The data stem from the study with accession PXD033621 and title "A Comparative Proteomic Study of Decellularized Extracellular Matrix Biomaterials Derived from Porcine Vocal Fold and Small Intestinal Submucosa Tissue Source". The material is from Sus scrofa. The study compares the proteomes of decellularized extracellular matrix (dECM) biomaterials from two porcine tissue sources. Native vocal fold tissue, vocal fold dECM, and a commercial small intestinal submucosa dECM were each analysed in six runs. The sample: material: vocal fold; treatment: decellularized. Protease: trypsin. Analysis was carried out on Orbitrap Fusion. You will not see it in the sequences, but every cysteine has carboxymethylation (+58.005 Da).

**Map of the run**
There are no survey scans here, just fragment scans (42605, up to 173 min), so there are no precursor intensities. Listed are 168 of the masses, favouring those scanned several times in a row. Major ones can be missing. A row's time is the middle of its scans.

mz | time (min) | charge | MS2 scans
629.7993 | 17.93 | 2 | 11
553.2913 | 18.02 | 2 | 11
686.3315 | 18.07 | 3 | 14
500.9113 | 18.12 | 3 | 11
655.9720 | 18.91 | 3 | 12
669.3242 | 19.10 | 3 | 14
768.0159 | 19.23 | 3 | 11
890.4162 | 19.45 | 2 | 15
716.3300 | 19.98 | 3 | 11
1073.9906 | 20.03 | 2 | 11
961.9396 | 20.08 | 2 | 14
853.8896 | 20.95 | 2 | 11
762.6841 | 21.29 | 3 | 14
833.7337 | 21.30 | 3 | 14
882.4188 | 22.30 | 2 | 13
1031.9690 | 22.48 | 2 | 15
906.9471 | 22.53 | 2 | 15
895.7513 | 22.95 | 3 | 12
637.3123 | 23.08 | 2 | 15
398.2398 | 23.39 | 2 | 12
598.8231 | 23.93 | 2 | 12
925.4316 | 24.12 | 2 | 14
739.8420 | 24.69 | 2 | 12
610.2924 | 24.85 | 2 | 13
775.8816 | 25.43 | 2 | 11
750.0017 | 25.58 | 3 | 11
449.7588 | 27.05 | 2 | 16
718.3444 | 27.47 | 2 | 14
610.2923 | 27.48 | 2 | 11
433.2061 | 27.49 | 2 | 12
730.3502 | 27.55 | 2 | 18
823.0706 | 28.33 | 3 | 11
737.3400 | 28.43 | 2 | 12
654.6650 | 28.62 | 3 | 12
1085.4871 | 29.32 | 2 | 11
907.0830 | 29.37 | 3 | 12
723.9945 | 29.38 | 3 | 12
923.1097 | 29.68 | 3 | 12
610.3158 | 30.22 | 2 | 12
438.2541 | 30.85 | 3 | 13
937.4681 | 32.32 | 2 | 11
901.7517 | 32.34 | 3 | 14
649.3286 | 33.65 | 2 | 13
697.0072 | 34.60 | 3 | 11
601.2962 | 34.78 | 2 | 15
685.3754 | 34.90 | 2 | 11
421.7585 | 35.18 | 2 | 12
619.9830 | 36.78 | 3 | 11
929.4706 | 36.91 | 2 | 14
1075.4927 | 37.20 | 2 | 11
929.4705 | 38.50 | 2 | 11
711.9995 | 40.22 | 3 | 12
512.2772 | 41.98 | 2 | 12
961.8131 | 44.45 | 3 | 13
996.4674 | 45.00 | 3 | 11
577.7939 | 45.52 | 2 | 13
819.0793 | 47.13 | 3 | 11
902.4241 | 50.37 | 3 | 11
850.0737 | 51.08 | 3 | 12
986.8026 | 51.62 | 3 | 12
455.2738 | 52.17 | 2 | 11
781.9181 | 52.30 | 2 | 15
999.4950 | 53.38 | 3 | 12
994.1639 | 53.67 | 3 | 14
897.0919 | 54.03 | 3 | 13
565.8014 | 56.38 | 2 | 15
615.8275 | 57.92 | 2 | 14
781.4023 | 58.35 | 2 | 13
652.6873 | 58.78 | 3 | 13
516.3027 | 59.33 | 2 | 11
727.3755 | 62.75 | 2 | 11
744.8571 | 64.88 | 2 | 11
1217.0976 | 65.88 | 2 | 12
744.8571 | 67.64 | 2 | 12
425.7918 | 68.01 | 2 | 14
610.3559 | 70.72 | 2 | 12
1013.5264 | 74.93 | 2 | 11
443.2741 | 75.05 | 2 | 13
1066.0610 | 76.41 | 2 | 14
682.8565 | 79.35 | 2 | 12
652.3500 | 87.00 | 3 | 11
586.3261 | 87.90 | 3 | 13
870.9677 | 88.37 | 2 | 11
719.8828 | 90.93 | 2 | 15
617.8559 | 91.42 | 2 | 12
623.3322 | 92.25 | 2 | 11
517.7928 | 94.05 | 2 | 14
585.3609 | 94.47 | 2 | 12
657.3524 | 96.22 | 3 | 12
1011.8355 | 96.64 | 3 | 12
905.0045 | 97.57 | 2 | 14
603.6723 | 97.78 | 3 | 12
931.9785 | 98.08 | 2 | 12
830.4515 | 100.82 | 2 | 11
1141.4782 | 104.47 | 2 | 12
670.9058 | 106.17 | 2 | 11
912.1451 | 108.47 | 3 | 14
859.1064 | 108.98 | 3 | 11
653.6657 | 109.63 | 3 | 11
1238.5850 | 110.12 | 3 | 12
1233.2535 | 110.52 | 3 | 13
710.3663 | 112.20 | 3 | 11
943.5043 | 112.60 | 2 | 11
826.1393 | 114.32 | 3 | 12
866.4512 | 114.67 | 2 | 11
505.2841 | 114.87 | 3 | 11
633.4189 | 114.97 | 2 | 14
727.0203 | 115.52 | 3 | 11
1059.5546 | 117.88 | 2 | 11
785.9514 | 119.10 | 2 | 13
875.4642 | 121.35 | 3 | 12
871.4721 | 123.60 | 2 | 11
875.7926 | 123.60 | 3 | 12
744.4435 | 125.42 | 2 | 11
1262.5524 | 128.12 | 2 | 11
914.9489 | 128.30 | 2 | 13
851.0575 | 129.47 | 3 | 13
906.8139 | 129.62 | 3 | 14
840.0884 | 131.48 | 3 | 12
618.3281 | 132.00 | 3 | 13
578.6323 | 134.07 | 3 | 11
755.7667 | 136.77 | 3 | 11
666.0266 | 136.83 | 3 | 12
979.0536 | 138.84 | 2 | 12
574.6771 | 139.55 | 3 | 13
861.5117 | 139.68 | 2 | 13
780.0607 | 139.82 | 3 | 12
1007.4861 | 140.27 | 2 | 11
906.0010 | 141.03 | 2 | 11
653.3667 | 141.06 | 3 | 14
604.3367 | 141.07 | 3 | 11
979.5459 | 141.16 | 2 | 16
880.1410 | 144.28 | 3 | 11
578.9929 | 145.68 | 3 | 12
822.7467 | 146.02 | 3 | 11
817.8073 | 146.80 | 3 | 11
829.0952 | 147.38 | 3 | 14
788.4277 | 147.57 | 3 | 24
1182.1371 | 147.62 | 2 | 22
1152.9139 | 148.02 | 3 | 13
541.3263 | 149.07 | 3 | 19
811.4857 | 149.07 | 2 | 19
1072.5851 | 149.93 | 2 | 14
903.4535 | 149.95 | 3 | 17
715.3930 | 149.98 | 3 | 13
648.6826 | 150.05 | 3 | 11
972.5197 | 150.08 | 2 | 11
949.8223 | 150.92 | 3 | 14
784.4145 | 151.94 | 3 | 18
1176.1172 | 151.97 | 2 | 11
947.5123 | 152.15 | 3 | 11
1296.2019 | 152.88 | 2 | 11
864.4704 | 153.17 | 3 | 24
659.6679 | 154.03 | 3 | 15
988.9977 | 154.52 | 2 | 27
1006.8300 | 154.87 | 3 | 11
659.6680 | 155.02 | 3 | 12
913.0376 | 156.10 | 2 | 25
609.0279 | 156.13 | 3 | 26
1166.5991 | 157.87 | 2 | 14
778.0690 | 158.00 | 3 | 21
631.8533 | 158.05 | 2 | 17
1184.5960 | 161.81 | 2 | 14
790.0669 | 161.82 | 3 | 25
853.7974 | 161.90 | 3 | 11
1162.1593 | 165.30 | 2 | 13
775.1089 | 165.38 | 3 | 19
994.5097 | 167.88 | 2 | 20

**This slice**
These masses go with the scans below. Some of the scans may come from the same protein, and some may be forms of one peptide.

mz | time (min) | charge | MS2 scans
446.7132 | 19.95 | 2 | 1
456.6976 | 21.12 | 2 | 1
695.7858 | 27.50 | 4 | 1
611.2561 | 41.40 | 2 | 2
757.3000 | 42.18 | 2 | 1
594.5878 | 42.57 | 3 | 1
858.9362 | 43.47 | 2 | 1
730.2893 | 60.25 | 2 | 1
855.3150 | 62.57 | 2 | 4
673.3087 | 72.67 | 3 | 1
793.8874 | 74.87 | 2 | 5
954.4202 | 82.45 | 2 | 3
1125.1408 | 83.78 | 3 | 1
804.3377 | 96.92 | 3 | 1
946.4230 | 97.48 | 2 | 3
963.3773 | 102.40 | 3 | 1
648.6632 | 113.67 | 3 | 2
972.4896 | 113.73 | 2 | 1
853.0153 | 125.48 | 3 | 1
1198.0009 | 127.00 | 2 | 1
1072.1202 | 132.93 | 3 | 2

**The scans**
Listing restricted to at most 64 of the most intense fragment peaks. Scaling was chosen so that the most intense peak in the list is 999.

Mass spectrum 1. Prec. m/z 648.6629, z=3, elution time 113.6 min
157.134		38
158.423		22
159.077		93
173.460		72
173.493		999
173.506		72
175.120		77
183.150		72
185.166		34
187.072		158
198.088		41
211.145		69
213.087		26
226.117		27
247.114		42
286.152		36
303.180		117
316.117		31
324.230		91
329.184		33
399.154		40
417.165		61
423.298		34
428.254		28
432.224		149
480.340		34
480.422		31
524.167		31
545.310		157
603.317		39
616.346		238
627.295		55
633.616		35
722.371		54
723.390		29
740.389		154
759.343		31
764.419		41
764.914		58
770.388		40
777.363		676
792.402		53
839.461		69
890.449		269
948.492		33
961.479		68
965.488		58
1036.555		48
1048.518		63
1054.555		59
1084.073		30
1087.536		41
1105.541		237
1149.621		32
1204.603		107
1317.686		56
Candidate sequences:
1) GEETPIIVGSALCALEQR: almost certain, 99%
Source protein: Elongation factor Tu (A0A4X1UAP2)
Peaks accounted for: 159.077 -> a2+; 175.120 -> y1+; 183.150 -> int(PI-CO); 187.072 -> b2+; 211.145 -> int(PI); 286.152 -> y2-NH3+; 303.180 -> y2+; 316.117 -> b3+; 324.230 -> int(PII); 329.184 -> int(GSAL); 399.154 -> b4-H2O+; 417.165 -> b4+; 423.298 -> int(PIIV); 432.224 -> y3+; 545.310 -> y4+; 616.346 -> y5+; 722.371 -> b7-H2O+; 740.389 -> b7+; 764.419 -> y14++; 764.914 -> y14++ isotope; 777.363 -> y6+; 839.461 -> b8+; 890.449 -> y7+; 961.479 -> y8+; 1048.518 -> y9+; 1054.555 -> b11+; 1087.536 -> y10-H2O+; 1105.541 -> y10+; 1149.621 -> b12-H2O+; 1204.603 -> y11+; 1317.686 -> y12+

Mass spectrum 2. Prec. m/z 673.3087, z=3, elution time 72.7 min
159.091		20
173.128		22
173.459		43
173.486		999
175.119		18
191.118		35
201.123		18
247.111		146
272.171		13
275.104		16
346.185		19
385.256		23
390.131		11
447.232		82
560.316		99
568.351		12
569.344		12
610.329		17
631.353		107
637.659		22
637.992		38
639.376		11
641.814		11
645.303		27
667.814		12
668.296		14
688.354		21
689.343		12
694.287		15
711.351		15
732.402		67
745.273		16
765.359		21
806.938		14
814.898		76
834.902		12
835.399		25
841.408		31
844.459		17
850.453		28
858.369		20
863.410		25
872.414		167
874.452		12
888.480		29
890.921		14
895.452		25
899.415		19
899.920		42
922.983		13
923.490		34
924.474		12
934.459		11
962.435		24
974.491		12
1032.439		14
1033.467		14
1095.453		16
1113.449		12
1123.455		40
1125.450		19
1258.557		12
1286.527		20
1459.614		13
Candidate sequences:
1) CIDVRPGYCYTALTNGR: almost certain, 99%
Source protein: Fibrillin-1 (FBN1, Q9TV36)
Peaks accounted for: 175.119 -> y1+; 247.111 -> a2+; 275.104 -> b2+; 346.185 -> y3+; 390.131 -> b3+; 447.232 -> y4+; 560.316 -> y5+; 631.353 -> y6+; 645.303 -> b5+; 694.287 -> b11++; 732.402 -> y7+; 765.359 -> y13++; 814.898 -> y14++; 863.410 -> y15-H2O++; 872.414 -> y15++; 895.452 -> y8+; 962.435 -> b8+; 1095.453 -> a9+; 1123.455 -> b9+; 1258.557 -> y11-H2O+; 1286.527 -> b10+

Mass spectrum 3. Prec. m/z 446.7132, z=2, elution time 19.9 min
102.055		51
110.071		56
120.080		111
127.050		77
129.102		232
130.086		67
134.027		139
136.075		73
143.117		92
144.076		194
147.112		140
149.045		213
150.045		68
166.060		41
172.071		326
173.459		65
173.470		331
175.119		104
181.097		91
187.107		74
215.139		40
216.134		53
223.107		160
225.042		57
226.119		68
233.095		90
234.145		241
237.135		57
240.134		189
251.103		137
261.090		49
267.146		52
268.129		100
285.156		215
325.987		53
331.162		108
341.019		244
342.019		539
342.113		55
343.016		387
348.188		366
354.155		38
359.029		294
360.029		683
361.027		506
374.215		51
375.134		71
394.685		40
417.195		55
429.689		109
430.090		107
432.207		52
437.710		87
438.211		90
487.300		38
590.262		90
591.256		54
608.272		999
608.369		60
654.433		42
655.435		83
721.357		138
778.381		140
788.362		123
Candidate sequences:
1) NGLCVNSK: almost certain, 99%
Source protein: Fibrillin-1 (FBN1, Q9TV36)
Peaks accounted for: 129.102 -> y1-H2O+; 130.086 -> y1-NH3+; 144.076 -> a2+; 147.112 -> y1+; 172.071 -> b2+; 216.134 -> y2-H2O+; 234.145 -> y2+; 267.146 -> b3-H2O+; 268.129 -> b3-NH3+; 285.156 -> b3+; 331.162 -> y3-NH3+; 348.188 -> y3+; 375.134 -> int(CVN); 437.710 -> parent-H2O++; 438.211 -> parent-H2O++ isotope; 590.262 -> y5-H2O+; 608.272 -> y5+; 721.357 -> y6+; 778.381 -> y7+

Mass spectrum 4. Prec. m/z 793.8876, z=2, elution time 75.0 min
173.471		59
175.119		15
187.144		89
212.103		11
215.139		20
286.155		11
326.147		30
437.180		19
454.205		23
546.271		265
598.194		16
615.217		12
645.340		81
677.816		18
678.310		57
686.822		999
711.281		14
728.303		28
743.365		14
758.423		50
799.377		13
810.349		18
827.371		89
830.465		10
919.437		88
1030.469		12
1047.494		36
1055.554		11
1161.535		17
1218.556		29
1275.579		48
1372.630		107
Candidate sequences:
1) TLPGGNQCIVPICR: almost certain, 99%
Source protein: Fibrillin-1 (FBN1, Q9TV36)
Peaks accounted for: 175.119 -> y1+; 187.144 -> a2+; 212.103 -> int(PGG); 215.139 -> b2+; 326.147 -> int(PGGN); 454.205 -> int(PGGNQ); 546.271 -> y4+; 615.217 -> int(PGGNQC); 645.340 -> y5+; 678.310 -> y12-NH3++; 686.822 -> y12++; 743.365 -> y13++; 758.423 -> y6+; 919.437 -> y7+; 1030.469 -> y8-NH3+; 1047.494 -> y8+; 1161.535 -> y9+; 1218.556 -> y10+; 1275.579 -> y11+; 1372.630 -> y12+

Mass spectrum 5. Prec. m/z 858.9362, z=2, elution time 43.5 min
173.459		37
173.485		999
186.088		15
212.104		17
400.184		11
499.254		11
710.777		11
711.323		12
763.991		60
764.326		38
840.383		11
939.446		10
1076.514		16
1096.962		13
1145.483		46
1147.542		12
Candidate sequences:
1) GITINAAHVEYSTANR: highly likely, 90%
Source protein: Elongation factor Tu (A0A4X1UAP2)
Peaks accounted for: 840.383 -> y7+; 939.446 -> y8+; 1076.514 -> y9+; 1147.542 -> y10+

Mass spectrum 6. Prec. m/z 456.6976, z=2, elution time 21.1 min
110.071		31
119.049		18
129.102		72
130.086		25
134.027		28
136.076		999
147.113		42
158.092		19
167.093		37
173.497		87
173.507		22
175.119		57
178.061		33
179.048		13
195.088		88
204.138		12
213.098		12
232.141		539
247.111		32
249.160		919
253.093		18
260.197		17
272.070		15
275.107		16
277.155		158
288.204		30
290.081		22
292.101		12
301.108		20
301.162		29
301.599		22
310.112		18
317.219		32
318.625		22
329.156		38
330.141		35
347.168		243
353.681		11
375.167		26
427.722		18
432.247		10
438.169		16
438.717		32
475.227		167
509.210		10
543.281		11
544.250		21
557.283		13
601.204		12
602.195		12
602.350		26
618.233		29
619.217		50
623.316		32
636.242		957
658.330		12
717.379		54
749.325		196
Candidate sequences:
1) YLCQN(deam)GR: almost certain, 99%
Source protein: a variant or close relative of Fibrillin-1 (FBN1, Q9TV36)
Peaks accounted for: 136.076 -> imm Y; 158.092 -> y1-NH3+; 175.119 -> y1+; 232.141 -> y2+; 247.111 -> int(LC-CO); 249.160 -> a2+; 275.107 -> int(LC); 277.155 -> b2+; 290.081 -> int(CQ); 310.112 -> y5-NH3++; 318.625 -> y5++; 329.156 -> y3-H2O+; 330.141 -> y3-NH3+; 347.168 -> y3+; 375.167 -> y6++; 438.169 -> b3+; 475.227 -> y4+; 619.217 -> y5-NH3+; 636.242 -> y5+; 749.325 -> y6+

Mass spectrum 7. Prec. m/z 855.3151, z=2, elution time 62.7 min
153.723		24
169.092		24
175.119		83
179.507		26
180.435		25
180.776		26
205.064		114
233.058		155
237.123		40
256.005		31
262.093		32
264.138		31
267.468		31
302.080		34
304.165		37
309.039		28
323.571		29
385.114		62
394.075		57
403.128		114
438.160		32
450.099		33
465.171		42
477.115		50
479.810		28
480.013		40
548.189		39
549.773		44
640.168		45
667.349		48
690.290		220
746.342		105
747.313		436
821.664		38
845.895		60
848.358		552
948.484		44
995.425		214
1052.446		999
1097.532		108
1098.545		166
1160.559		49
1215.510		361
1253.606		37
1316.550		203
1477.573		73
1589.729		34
Candidate sequences:
1) CACTYGFTGPQCER: almost certain, 99%
Source protein: Fibrillin-1 (FBN1, Q9TV36)
Peaks accounted for: 175.119 -> y1+; 205.064 -> a2+; 233.058 -> b2+; 304.165 -> y2+; 394.075 -> b3+; 465.171 -> y3+; 477.115 -> b4-H2O+; 640.168 -> b5-H2O+; 690.290 -> y5+; 747.313 -> y6+; 848.358 -> y7+; 995.425 -> y8+; 1052.446 -> y9+; 1215.510 -> y10+; 1316.550 -> y11+; 1477.573 -> y12+

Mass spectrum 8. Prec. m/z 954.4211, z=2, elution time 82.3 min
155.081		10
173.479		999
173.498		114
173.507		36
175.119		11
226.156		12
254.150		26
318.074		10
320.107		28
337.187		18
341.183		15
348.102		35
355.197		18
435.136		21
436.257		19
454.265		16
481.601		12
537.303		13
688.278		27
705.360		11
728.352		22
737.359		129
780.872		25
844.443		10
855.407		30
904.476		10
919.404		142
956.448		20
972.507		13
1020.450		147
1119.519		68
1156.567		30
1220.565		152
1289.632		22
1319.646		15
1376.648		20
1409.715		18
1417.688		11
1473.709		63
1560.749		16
Candidate sequences:
1) CWSPGVTVTPEM(ox)CPIR: almost certain, 99%
Source protein: Fibrillin-1 (FBN1, Q9TV36)
Peaks accounted for: 175.119 -> y1+; 254.150 -> int(PGV); 320.107 -> a2+; 341.183 -> int(SPGV); 348.102 -> b2+; 355.197 -> int(PGVT); 435.136 -> b3+; 454.265 -> int(PGVTV); 688.278 -> b6+; 705.360 -> y13-CH4SO++; 728.352 -> y13-H2O++; 737.359 -> y13++; 780.872 -> y14++; 855.407 -> y7-CH4SO+; 919.404 -> y7+; 956.448 -> y8-CH4SO+; 1020.450 -> y8+; 1119.519 -> y9+; 1156.567 -> y10-CH4SO+; 1220.565 -> y10+; 1319.646 -> y11+; 1376.648 -> y12+; 1409.715 -> y13-CH4SO+; 1473.709 -> y13+; 1560.749 -> y14+

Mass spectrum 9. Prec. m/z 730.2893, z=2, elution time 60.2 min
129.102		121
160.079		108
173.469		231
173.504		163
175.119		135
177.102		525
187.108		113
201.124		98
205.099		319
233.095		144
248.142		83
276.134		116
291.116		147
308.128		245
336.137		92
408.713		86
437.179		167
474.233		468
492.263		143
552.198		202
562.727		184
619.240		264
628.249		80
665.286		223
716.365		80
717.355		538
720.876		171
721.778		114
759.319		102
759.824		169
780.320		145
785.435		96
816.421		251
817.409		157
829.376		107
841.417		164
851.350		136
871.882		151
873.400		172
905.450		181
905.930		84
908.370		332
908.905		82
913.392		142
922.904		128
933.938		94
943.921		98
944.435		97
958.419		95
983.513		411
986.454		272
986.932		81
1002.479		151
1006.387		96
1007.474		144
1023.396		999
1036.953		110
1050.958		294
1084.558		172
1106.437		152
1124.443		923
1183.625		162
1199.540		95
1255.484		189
Candidate sequences:
1) GFMTN(deam)GADIDECK: almost certain, 99%
Source protein: Fibrillin-1 (FBN1, Q9TV36)
Peaks accounted for: 129.102 -> y1-H2O+; 177.102 -> a2+; 205.099 -> b2+; 233.095 -> int(MT); 308.128 -> y2+; 336.137 -> b3+; 437.179 -> b4+; 552.198 -> y4+; 562.727 -> y10++; 619.240 -> y11-H2O++; 628.249 -> y11++; 665.286 -> y5+; 721.778 -> parent-NH3++; 780.320 -> y6+; 851.350 -> y7+; 908.370 -> b9+; 1006.387 -> b10-NH3+; 1023.396 -> b10+; 1106.437 -> y10-H2O+; 1124.443 -> y10+; 1255.484 -> y11+

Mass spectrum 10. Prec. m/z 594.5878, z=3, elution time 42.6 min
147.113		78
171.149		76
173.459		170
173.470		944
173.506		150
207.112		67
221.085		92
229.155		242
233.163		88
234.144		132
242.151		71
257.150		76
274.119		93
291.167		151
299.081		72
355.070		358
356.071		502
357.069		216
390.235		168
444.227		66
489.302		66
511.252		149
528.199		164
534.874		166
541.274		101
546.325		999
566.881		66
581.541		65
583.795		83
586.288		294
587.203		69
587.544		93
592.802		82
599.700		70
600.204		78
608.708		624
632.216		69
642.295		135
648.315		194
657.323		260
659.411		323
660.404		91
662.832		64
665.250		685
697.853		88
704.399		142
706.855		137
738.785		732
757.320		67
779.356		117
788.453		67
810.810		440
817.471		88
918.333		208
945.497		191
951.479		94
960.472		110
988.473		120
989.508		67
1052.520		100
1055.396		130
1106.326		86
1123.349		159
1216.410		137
Candidate sequences:
1) GDN(deam)GDTACSNEIGVGVSK: highly likely, 90%
Source protein: Fibrillin-1 (FBN1, Q9TV36)
Peaks accounted for: 147.113 -> y1+; 234.144 -> y2+; 390.235 -> y4+; 489.302 -> y5+; 546.325 -> y6+; 632.216 -> b7+; 659.411 -> y7+; 788.453 -> y8+; 1106.326 -> b11-NH3+; 1123.349 -> b11+

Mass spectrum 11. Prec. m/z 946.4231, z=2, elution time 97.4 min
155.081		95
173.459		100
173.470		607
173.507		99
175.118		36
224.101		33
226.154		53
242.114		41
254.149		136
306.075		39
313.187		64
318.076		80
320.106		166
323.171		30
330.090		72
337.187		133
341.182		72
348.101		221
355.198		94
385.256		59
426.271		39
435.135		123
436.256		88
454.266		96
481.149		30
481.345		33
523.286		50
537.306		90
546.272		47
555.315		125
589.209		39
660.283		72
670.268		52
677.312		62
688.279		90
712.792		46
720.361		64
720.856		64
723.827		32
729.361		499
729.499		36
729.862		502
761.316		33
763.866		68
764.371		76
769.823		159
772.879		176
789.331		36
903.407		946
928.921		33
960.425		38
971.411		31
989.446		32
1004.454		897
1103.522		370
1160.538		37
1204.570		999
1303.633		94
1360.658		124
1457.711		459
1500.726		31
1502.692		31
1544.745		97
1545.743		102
Compared with scan 8, the neutral mass is about 16.00 Da lighter. The peaks in common include that scan's b2+, b3+, b6+ and y1+. Moved by the same mass: scan 8's y7+ to 903.407, y8+ to 1004.454, y9+ to 1103.522, y10+ to 1204.570, y11+ to 1303.633.
Candidate sequences:
1) CWSPGVTVTPEMCPIR: almost certain, 99%
Source protein: Fibrillin-1 (FBN1, Q9TV36)
Peaks accounted for: 155.081 -> int(PG); 175.118 -> y1+; 224.101 -> int(SPG-H2O); 242.114 -> int(SPG); 254.149 -> int(PGV); 320.106 -> a2+; 330.090 -> b2-H2O+; 341.182 -> int(SPGV); 348.101 -> b2+; 355.198 -> int(PGVT); 385.256 -> y3+; 435.135 -> b3+; 454.266 -> int(PGVTV); 546.272 -> y4+; 555.315 -> int(PGVTVT); 589.209 -> b5+; 660.283 -> y5-NH3+; 670.268 -> b6-H2O+; 677.312 -> y5+; 688.279 -> b6+; 720.361 -> y13-H2O++; 729.361 -> y13++; 729.862 -> y13++ isotope; 763.866 -> y14-H2O++; 764.371 -> y14-NH3++; 772.879 -> y14++; 789.331 -> b7+; 903.407 -> y7+; 989.446 -> b9+; 1004.454 -> y8+; 1103.522 -> y9+; 1204.570 -> y10+; 1303.633 -> y11+; 1360.658 -> y12+; 1457.711 -> y13+; 1544.745 -> y14+; 1545.743 -> y14+ isotope

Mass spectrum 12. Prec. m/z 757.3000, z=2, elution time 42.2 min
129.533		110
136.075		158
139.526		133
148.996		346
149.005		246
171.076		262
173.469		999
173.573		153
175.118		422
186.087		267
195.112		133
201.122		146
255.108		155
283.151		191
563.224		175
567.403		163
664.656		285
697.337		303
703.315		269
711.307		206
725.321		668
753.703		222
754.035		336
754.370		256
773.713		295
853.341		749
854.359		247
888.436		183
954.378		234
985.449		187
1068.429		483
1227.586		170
Candidate sequences:
1) GQCVNTPGDFECK: highly likely, 90%
Source protein: Fibrillin-1 (FBN1, Q9TV36)
Peaks accounted for: 186.087 -> b2+; 853.341 -> y7+; 954.378 -> y8+; 1068.429 -> y9+

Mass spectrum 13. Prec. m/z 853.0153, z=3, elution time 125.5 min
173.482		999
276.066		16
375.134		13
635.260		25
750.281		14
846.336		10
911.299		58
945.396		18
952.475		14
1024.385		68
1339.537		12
Candidate sequences:
1) NCVDINECVLNSLLCDNGQCR: highly likely, 90%
Source protein: Fibrillin-1 (FBN1, Q9TV36)
Peaks accounted for: 276.066 -> b2+; 375.134 -> b3+; 635.260 -> y5+; 750.281 -> y6+; 846.336 -> b7+; 911.299 -> y7+; 1024.385 -> y8+

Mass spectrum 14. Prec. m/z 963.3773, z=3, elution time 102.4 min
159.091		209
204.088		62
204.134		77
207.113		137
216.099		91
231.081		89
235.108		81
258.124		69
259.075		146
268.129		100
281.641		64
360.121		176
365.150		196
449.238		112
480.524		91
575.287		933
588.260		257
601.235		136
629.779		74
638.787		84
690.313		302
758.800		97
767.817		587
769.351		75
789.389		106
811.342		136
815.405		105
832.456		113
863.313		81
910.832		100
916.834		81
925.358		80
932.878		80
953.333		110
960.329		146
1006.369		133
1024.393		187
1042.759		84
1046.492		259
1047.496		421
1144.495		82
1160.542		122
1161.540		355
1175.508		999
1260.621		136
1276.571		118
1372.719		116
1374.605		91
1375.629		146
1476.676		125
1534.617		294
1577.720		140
Candidate sequences:
1) SQCCSSLGAAWGSPCTPCQVDPICGK: highly likely, 90%
Source protein: Fibrillin-1 (FBN1, Q9TV36)
Peaks accounted for: 159.091 -> imm W; 204.134 -> y2+; 216.099 -> b2+; 231.081 -> int(PC-CO); 258.124 -> int(AW); 259.075 -> int(PC); 360.121 -> int(PCT); 365.150 -> y3+; 575.287 -> y5+; 588.260 -> y10++; 629.779 -> y11-H2O++; 638.787 -> y11++; 690.313 -> y6+; 758.800 -> y13-H2O++; 767.817 -> y13++; 789.389 -> y7+; 811.342 -> y14++; 932.878 -> y16++; 953.333 -> b9+; 1006.369 -> b10-H2O+; 1175.508 -> y10+; 1276.571 -> y11+; 1534.617 -> y13+

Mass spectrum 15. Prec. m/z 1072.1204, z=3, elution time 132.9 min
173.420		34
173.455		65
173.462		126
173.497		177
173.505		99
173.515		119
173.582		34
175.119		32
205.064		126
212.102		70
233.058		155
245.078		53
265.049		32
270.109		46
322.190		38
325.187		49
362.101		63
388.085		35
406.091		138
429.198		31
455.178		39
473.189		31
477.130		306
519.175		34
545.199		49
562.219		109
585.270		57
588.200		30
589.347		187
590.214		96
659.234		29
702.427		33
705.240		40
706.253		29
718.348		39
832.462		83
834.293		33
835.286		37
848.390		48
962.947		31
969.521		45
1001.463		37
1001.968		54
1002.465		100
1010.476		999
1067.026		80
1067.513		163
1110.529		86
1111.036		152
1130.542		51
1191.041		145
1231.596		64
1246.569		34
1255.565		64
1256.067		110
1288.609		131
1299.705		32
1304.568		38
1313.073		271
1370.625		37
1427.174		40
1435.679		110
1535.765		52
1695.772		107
Candidate sequences:
1) ACEDIDECSLPNICVFGTCHNLP(ox)GLFR: less likely, 35%
2) ACEDIDECSLPNICVFGTCH(ox)NLPGLFR: less likely, 30%
3) anything else: less likely, 35%
Localization is not certain.
Source protein: a variant or close relative of Fibrillin-1 (FBN1, Q9TV36), if the peptide is right
Fragments explained for the leading candidate: 175.119 -> y1+; 205.064 -> a2+; 212.102 -> int(PN); 233.058 -> b2+; 245.078 -> int(ED); 322.190 -> y2+; 325.187 -> int(LPN); 362.101 -> b3+; 406.091 -> int(CED); 473.189 -> int(EDID); 477.130 -> b4+; 519.175 -> int(CEDI); 562.219 -> a5+; 585.270 -> int(PNICV); 590.214 -> b5+; 705.240 -> b6+; 718.348 -> y12++; 832.462 -> y7+; 834.293 -> b7+; 848.390 -> y14++; 969.521 -> y8+; 1001.463 -> y17-H2O++; 1001.968 -> y17-NH3++; 1002.465 -> y17-NH3++ isotope; 1010.476 -> y17++; 1067.026 -> y18++; 1110.529 -> y19++; 1111.036 -> y19++ isotope; 1130.542 -> y9+; 1191.041 -> y20++; 1231.596 -> y10+; 1246.569 -> y21-H2O++; 1255.565 -> y21++; 1256.067 -> y21++ isotope; 1288.609 -> y11+; 1304.568 -> y22-NH3++; 1313.073 -> y22++; 1435.679 -> y12+; 1695.772 -> y14+

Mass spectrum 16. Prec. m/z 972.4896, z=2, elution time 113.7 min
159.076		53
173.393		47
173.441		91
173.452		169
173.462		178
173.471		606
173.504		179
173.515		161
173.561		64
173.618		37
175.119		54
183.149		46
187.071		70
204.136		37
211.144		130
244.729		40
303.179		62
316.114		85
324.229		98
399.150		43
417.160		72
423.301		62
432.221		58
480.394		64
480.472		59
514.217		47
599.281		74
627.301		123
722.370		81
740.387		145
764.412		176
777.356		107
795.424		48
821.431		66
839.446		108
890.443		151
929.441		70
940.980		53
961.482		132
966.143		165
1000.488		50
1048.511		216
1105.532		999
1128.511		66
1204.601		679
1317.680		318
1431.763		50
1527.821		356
The same neutral mass as scan 1, in a different charge state and at about the same time. Recurring here: that scan's y6+, y7+, y8+, y9+, y10+, y11+, y12+ and y14++.
Candidate sequences:
1) GEETPIIVGSALCALEQR: almost certain, 99%
Source protein: Elongation factor Tu (A0A4X1UAP2)
Peaks accounted for: 159.076 -> a2+; 175.119 -> y1+; 183.149 -> int(PI-CO); 187.071 -> b2+; 211.144 -> int(PI); 303.179 -> y2+; 316.114 -> b3+; 324.229 -> int(PII); 399.150 -> b4-H2O+; 417.160 -> b4+; 423.301 -> int(PIIV); 432.221 -> y3+; 514.217 -> b5+; 627.301 -> b6+; 722.370 -> b7-H2O+; 740.387 -> b7+; 764.412 -> y14++; 777.356 -> y6+; 839.446 -> b8+; 890.443 -> y7+; 961.482 -> y8+; 1048.511 -> y9+; 1105.532 -> y10+; 1204.601 -> y11+; 1317.680 -> y12+; 1527.821 -> y14+

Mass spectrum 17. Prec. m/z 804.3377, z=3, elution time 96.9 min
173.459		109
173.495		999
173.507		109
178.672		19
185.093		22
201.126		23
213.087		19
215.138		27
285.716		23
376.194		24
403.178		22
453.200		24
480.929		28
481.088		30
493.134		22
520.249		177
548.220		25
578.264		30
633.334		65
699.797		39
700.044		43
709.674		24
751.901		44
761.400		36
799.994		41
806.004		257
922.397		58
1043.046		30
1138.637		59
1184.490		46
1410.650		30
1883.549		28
Candidate sequences:
1) EGYCFTEVLQNM(ox)CQIGSSNR: highly likely, 90%
Source protein: Fibrillin-1 (FBN1, Q9TV36)
Peaks accounted for: 376.194 -> y3+; 453.200 -> y8-NH3++; 493.134 -> b4-H2O+; 520.249 -> y5+; 633.334 -> y6+; 761.400 -> y7+; 922.397 -> y8+

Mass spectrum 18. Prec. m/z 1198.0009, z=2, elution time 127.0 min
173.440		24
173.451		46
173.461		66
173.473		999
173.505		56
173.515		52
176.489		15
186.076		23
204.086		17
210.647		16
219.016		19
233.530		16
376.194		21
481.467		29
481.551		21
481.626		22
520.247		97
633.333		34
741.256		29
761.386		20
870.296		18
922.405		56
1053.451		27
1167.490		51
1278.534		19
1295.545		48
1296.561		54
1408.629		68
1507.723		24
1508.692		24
Against scan 17, this peptide measures about 16.00 Da lighter. Recurring here: scan 17's y3+, y5+, y6+, y7+ and y8+.
Candidate sequences:
1) EGYCFTEVLQNMCQIGSSNR: almost certain, 99%
Source protein: Fibrillin-1 (FBN1, Q9TV36)
Peaks accounted for: 376.194 -> y3+; 520.247 -> y5+; 633.333 -> y6+; 741.256 -> b6-H2O+; 761.386 -> y7+; 870.296 -> b7-H2O+; 922.405 -> y8+; 1053.451 -> y9+; 1167.490 -> y10+; 1295.545 -> y11+; 1408.629 -> y12+

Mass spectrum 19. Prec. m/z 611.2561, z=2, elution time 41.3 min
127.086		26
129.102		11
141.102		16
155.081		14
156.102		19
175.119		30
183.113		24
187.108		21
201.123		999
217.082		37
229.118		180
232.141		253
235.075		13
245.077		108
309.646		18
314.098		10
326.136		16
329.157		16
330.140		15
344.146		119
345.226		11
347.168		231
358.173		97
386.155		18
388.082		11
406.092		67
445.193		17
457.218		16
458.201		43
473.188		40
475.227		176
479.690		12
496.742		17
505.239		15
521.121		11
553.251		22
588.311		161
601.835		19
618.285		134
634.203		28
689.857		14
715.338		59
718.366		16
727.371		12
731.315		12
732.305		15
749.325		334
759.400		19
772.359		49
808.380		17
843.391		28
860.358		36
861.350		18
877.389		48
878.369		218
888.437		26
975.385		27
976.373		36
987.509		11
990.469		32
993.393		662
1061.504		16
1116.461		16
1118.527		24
Candidate sequences:
1) DIDECLQN(deam)GR: almost certain, 99%
Source protein: Fibrillin-1 (FBN1, Q9TV36)
Peaks accounted for: 175.119 -> y1+; 201.123 -> a2+; 217.082 -> int(DE-CO); 229.118 -> b2+; 232.141 -> y2+; 245.077 -> int(DE); 326.136 -> b3-H2O+; 329.157 -> y3-H2O+; 330.140 -> y3-NH3+; 344.146 -> b3+; 347.168 -> y3+; 388.082 -> int(DEC-H2O); 406.092 -> int(DEC); 445.193 -> a4+; 457.218 -> y4-H2O+; 458.201 -> y4-NH3+; 473.188 -> b4+; 475.227 -> y4+; 588.311 -> y5+; 634.203 -> b5+; 732.305 -> y6-NH3+; 749.325 -> y6+; 860.358 -> y7-H2O+; 878.369 -> y7+; 975.385 -> y8-H2O+; 976.373 -> y8-NH3+; 993.393 -> y8+

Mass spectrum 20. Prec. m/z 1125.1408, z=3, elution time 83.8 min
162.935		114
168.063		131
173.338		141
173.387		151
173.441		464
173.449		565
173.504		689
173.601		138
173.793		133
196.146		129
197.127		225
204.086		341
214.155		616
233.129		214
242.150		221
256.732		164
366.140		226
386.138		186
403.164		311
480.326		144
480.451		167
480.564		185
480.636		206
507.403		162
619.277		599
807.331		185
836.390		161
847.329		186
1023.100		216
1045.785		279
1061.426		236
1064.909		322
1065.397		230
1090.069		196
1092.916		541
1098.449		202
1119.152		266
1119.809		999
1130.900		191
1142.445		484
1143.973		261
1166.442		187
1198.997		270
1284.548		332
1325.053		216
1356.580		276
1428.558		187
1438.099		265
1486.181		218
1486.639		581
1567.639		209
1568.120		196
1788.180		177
Candidate sequences:
1) QICPYGSGIIVGPDDSAVDM(ox)DECKEPDVCK: highly likely, 90%
Source protein: Fibrillin-1 (FBN1, Q9TV36)
Peaks accounted for: 214.155 -> a2+; 242.150 -> b2+; 386.138 -> b3-NH3+; 403.164 -> b3+; 619.277 -> y5+; 807.331 -> b7+; 847.329 -> b8-NH3+; 1092.916 -> y19++; 1119.152 -> parent-H2O+++; 1142.445 -> y20++; 1198.997 -> y21++

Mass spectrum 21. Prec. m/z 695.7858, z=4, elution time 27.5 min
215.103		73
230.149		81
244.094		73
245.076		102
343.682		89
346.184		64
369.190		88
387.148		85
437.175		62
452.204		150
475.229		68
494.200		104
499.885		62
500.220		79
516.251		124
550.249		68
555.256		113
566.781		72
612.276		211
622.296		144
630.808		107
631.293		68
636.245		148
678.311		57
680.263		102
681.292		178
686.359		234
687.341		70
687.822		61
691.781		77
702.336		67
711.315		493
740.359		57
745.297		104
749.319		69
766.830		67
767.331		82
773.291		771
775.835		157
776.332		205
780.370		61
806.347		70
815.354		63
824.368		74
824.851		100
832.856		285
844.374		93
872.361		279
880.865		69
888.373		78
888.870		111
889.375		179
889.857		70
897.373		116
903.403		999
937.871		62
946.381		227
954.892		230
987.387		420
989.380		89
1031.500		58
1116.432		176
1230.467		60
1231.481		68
Candidate sequences:
1) RPDGEGCVDENECQTKPGICENGR: almost certain, 99%
Source protein: Fibrillin-1 (FBN1, Q9TV36)
Peaks accounted for: 215.103 -> int(VD); 230.149 -> int(TK); 244.094 -> int(EN); 245.076 -> int(DE); 346.184 -> y3+; 369.190 -> b3+; 387.148 -> b7++; 452.204 -> y8++; 475.229 -> y4+; 494.200 -> b9++; 516.251 -> y9++; 555.256 -> b5+; 566.781 -> y10++; 612.276 -> b6+; 622.296 -> y11-NH3++; 630.808 -> y11++; 636.245 -> y5+; 680.263 -> b12++; 711.315 -> y12++; 745.297 -> a7+; 749.319 -> y6+; 766.830 -> y13-H2O++; 767.331 -> y13-NH3++; 773.291 -> b7+; 775.835 -> y13++; 776.332 -> y13++ isotope; 806.347 -> y7+; 832.856 -> y14++; 872.361 -> b8+; 888.373 -> y15-H2O++; 888.870 -> y15-NH3++; 889.375 -> y15-NH3++ isotope; 897.373 -> y15++; 903.403 -> y8+; 946.381 -> y16-NH3++; 954.892 -> y16++; 987.387 -> b9+; 1031.500 -> y9+; 1116.432 -> b10+; 1230.467 -> b11+

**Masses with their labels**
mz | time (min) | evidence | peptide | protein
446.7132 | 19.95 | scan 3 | NGLCVNSK | FBN1
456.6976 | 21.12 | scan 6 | YLCQN(deam)GR | a variant or close relative of FBN1
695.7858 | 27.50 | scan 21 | RPDGEGCVDENECQTKPGICENGR | FBN1
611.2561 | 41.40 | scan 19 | DIDECLQN(deam)GR | FBN1
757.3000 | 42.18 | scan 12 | GQCVNTPGDFECK | FBN1
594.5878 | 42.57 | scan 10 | GDN(deam)GDTACSNEIGVGVSK | FBN1
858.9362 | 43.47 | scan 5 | GITINAAHVEYSTANR | Elongation factor Tu (A0A4X1UAP2)
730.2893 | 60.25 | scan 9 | GFMTN(deam)GADIDECK | FBN1
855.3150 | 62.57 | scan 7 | CACTYGFTGPQCER | FBN1
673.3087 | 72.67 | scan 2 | CIDVRPGYCYTALTNGR | FBN1
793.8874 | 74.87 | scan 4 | TLPGGNQCIVPICR | FBN1
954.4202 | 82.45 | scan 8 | CWSPGVTVTPEM(ox)CPIR | FBN1
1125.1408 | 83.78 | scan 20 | QICPYGSGIIVGPDDSAVDM(ox)DECKEPDVCK | FBN1
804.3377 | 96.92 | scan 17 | EGYCFTEVLQNM(ox)CQIGSSNR | FBN1
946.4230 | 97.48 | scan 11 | CWSPGVTVTPEMCPIR | FBN1
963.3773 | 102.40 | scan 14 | SQCCSSLGAAWGSPCTPCQVDPICGK | FBN1
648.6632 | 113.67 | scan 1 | GEETPIIVGSALCALEQR | Elongation factor Tu (A0A4X1UAP2)
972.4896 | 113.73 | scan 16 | GEETPIIVGSALCALEQR | Elongation factor Tu (A0A4X1UAP2)
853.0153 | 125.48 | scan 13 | NCVDINECVLNSLLCDNGQCR | FBN1
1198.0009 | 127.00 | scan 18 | EGYCFTEVLQNMCQIGSSNR | FBN1
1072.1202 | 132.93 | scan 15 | ACEDIDECSLPNICVFGTCHNLP(ox)GLFR (only a guess) | a variant or close relative of FBN1, if the peptide is right

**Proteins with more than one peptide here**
- Scans 1, 5 and 16: 2 peptides of Elongation factor Tu (A0A4X1UAP2). These scans cover residues 228-243 and 333-350 of its 575 residues.
- Scans 2, 3, 4, 6, 7, 8, 9, 10, 11, 12, 13, 14, 17, 18, 19, 20 and 21: 15 peptides of Fibrillin-1 (FBN1, Q9TV36) or of its close relatives. Scan 15 may belong here too.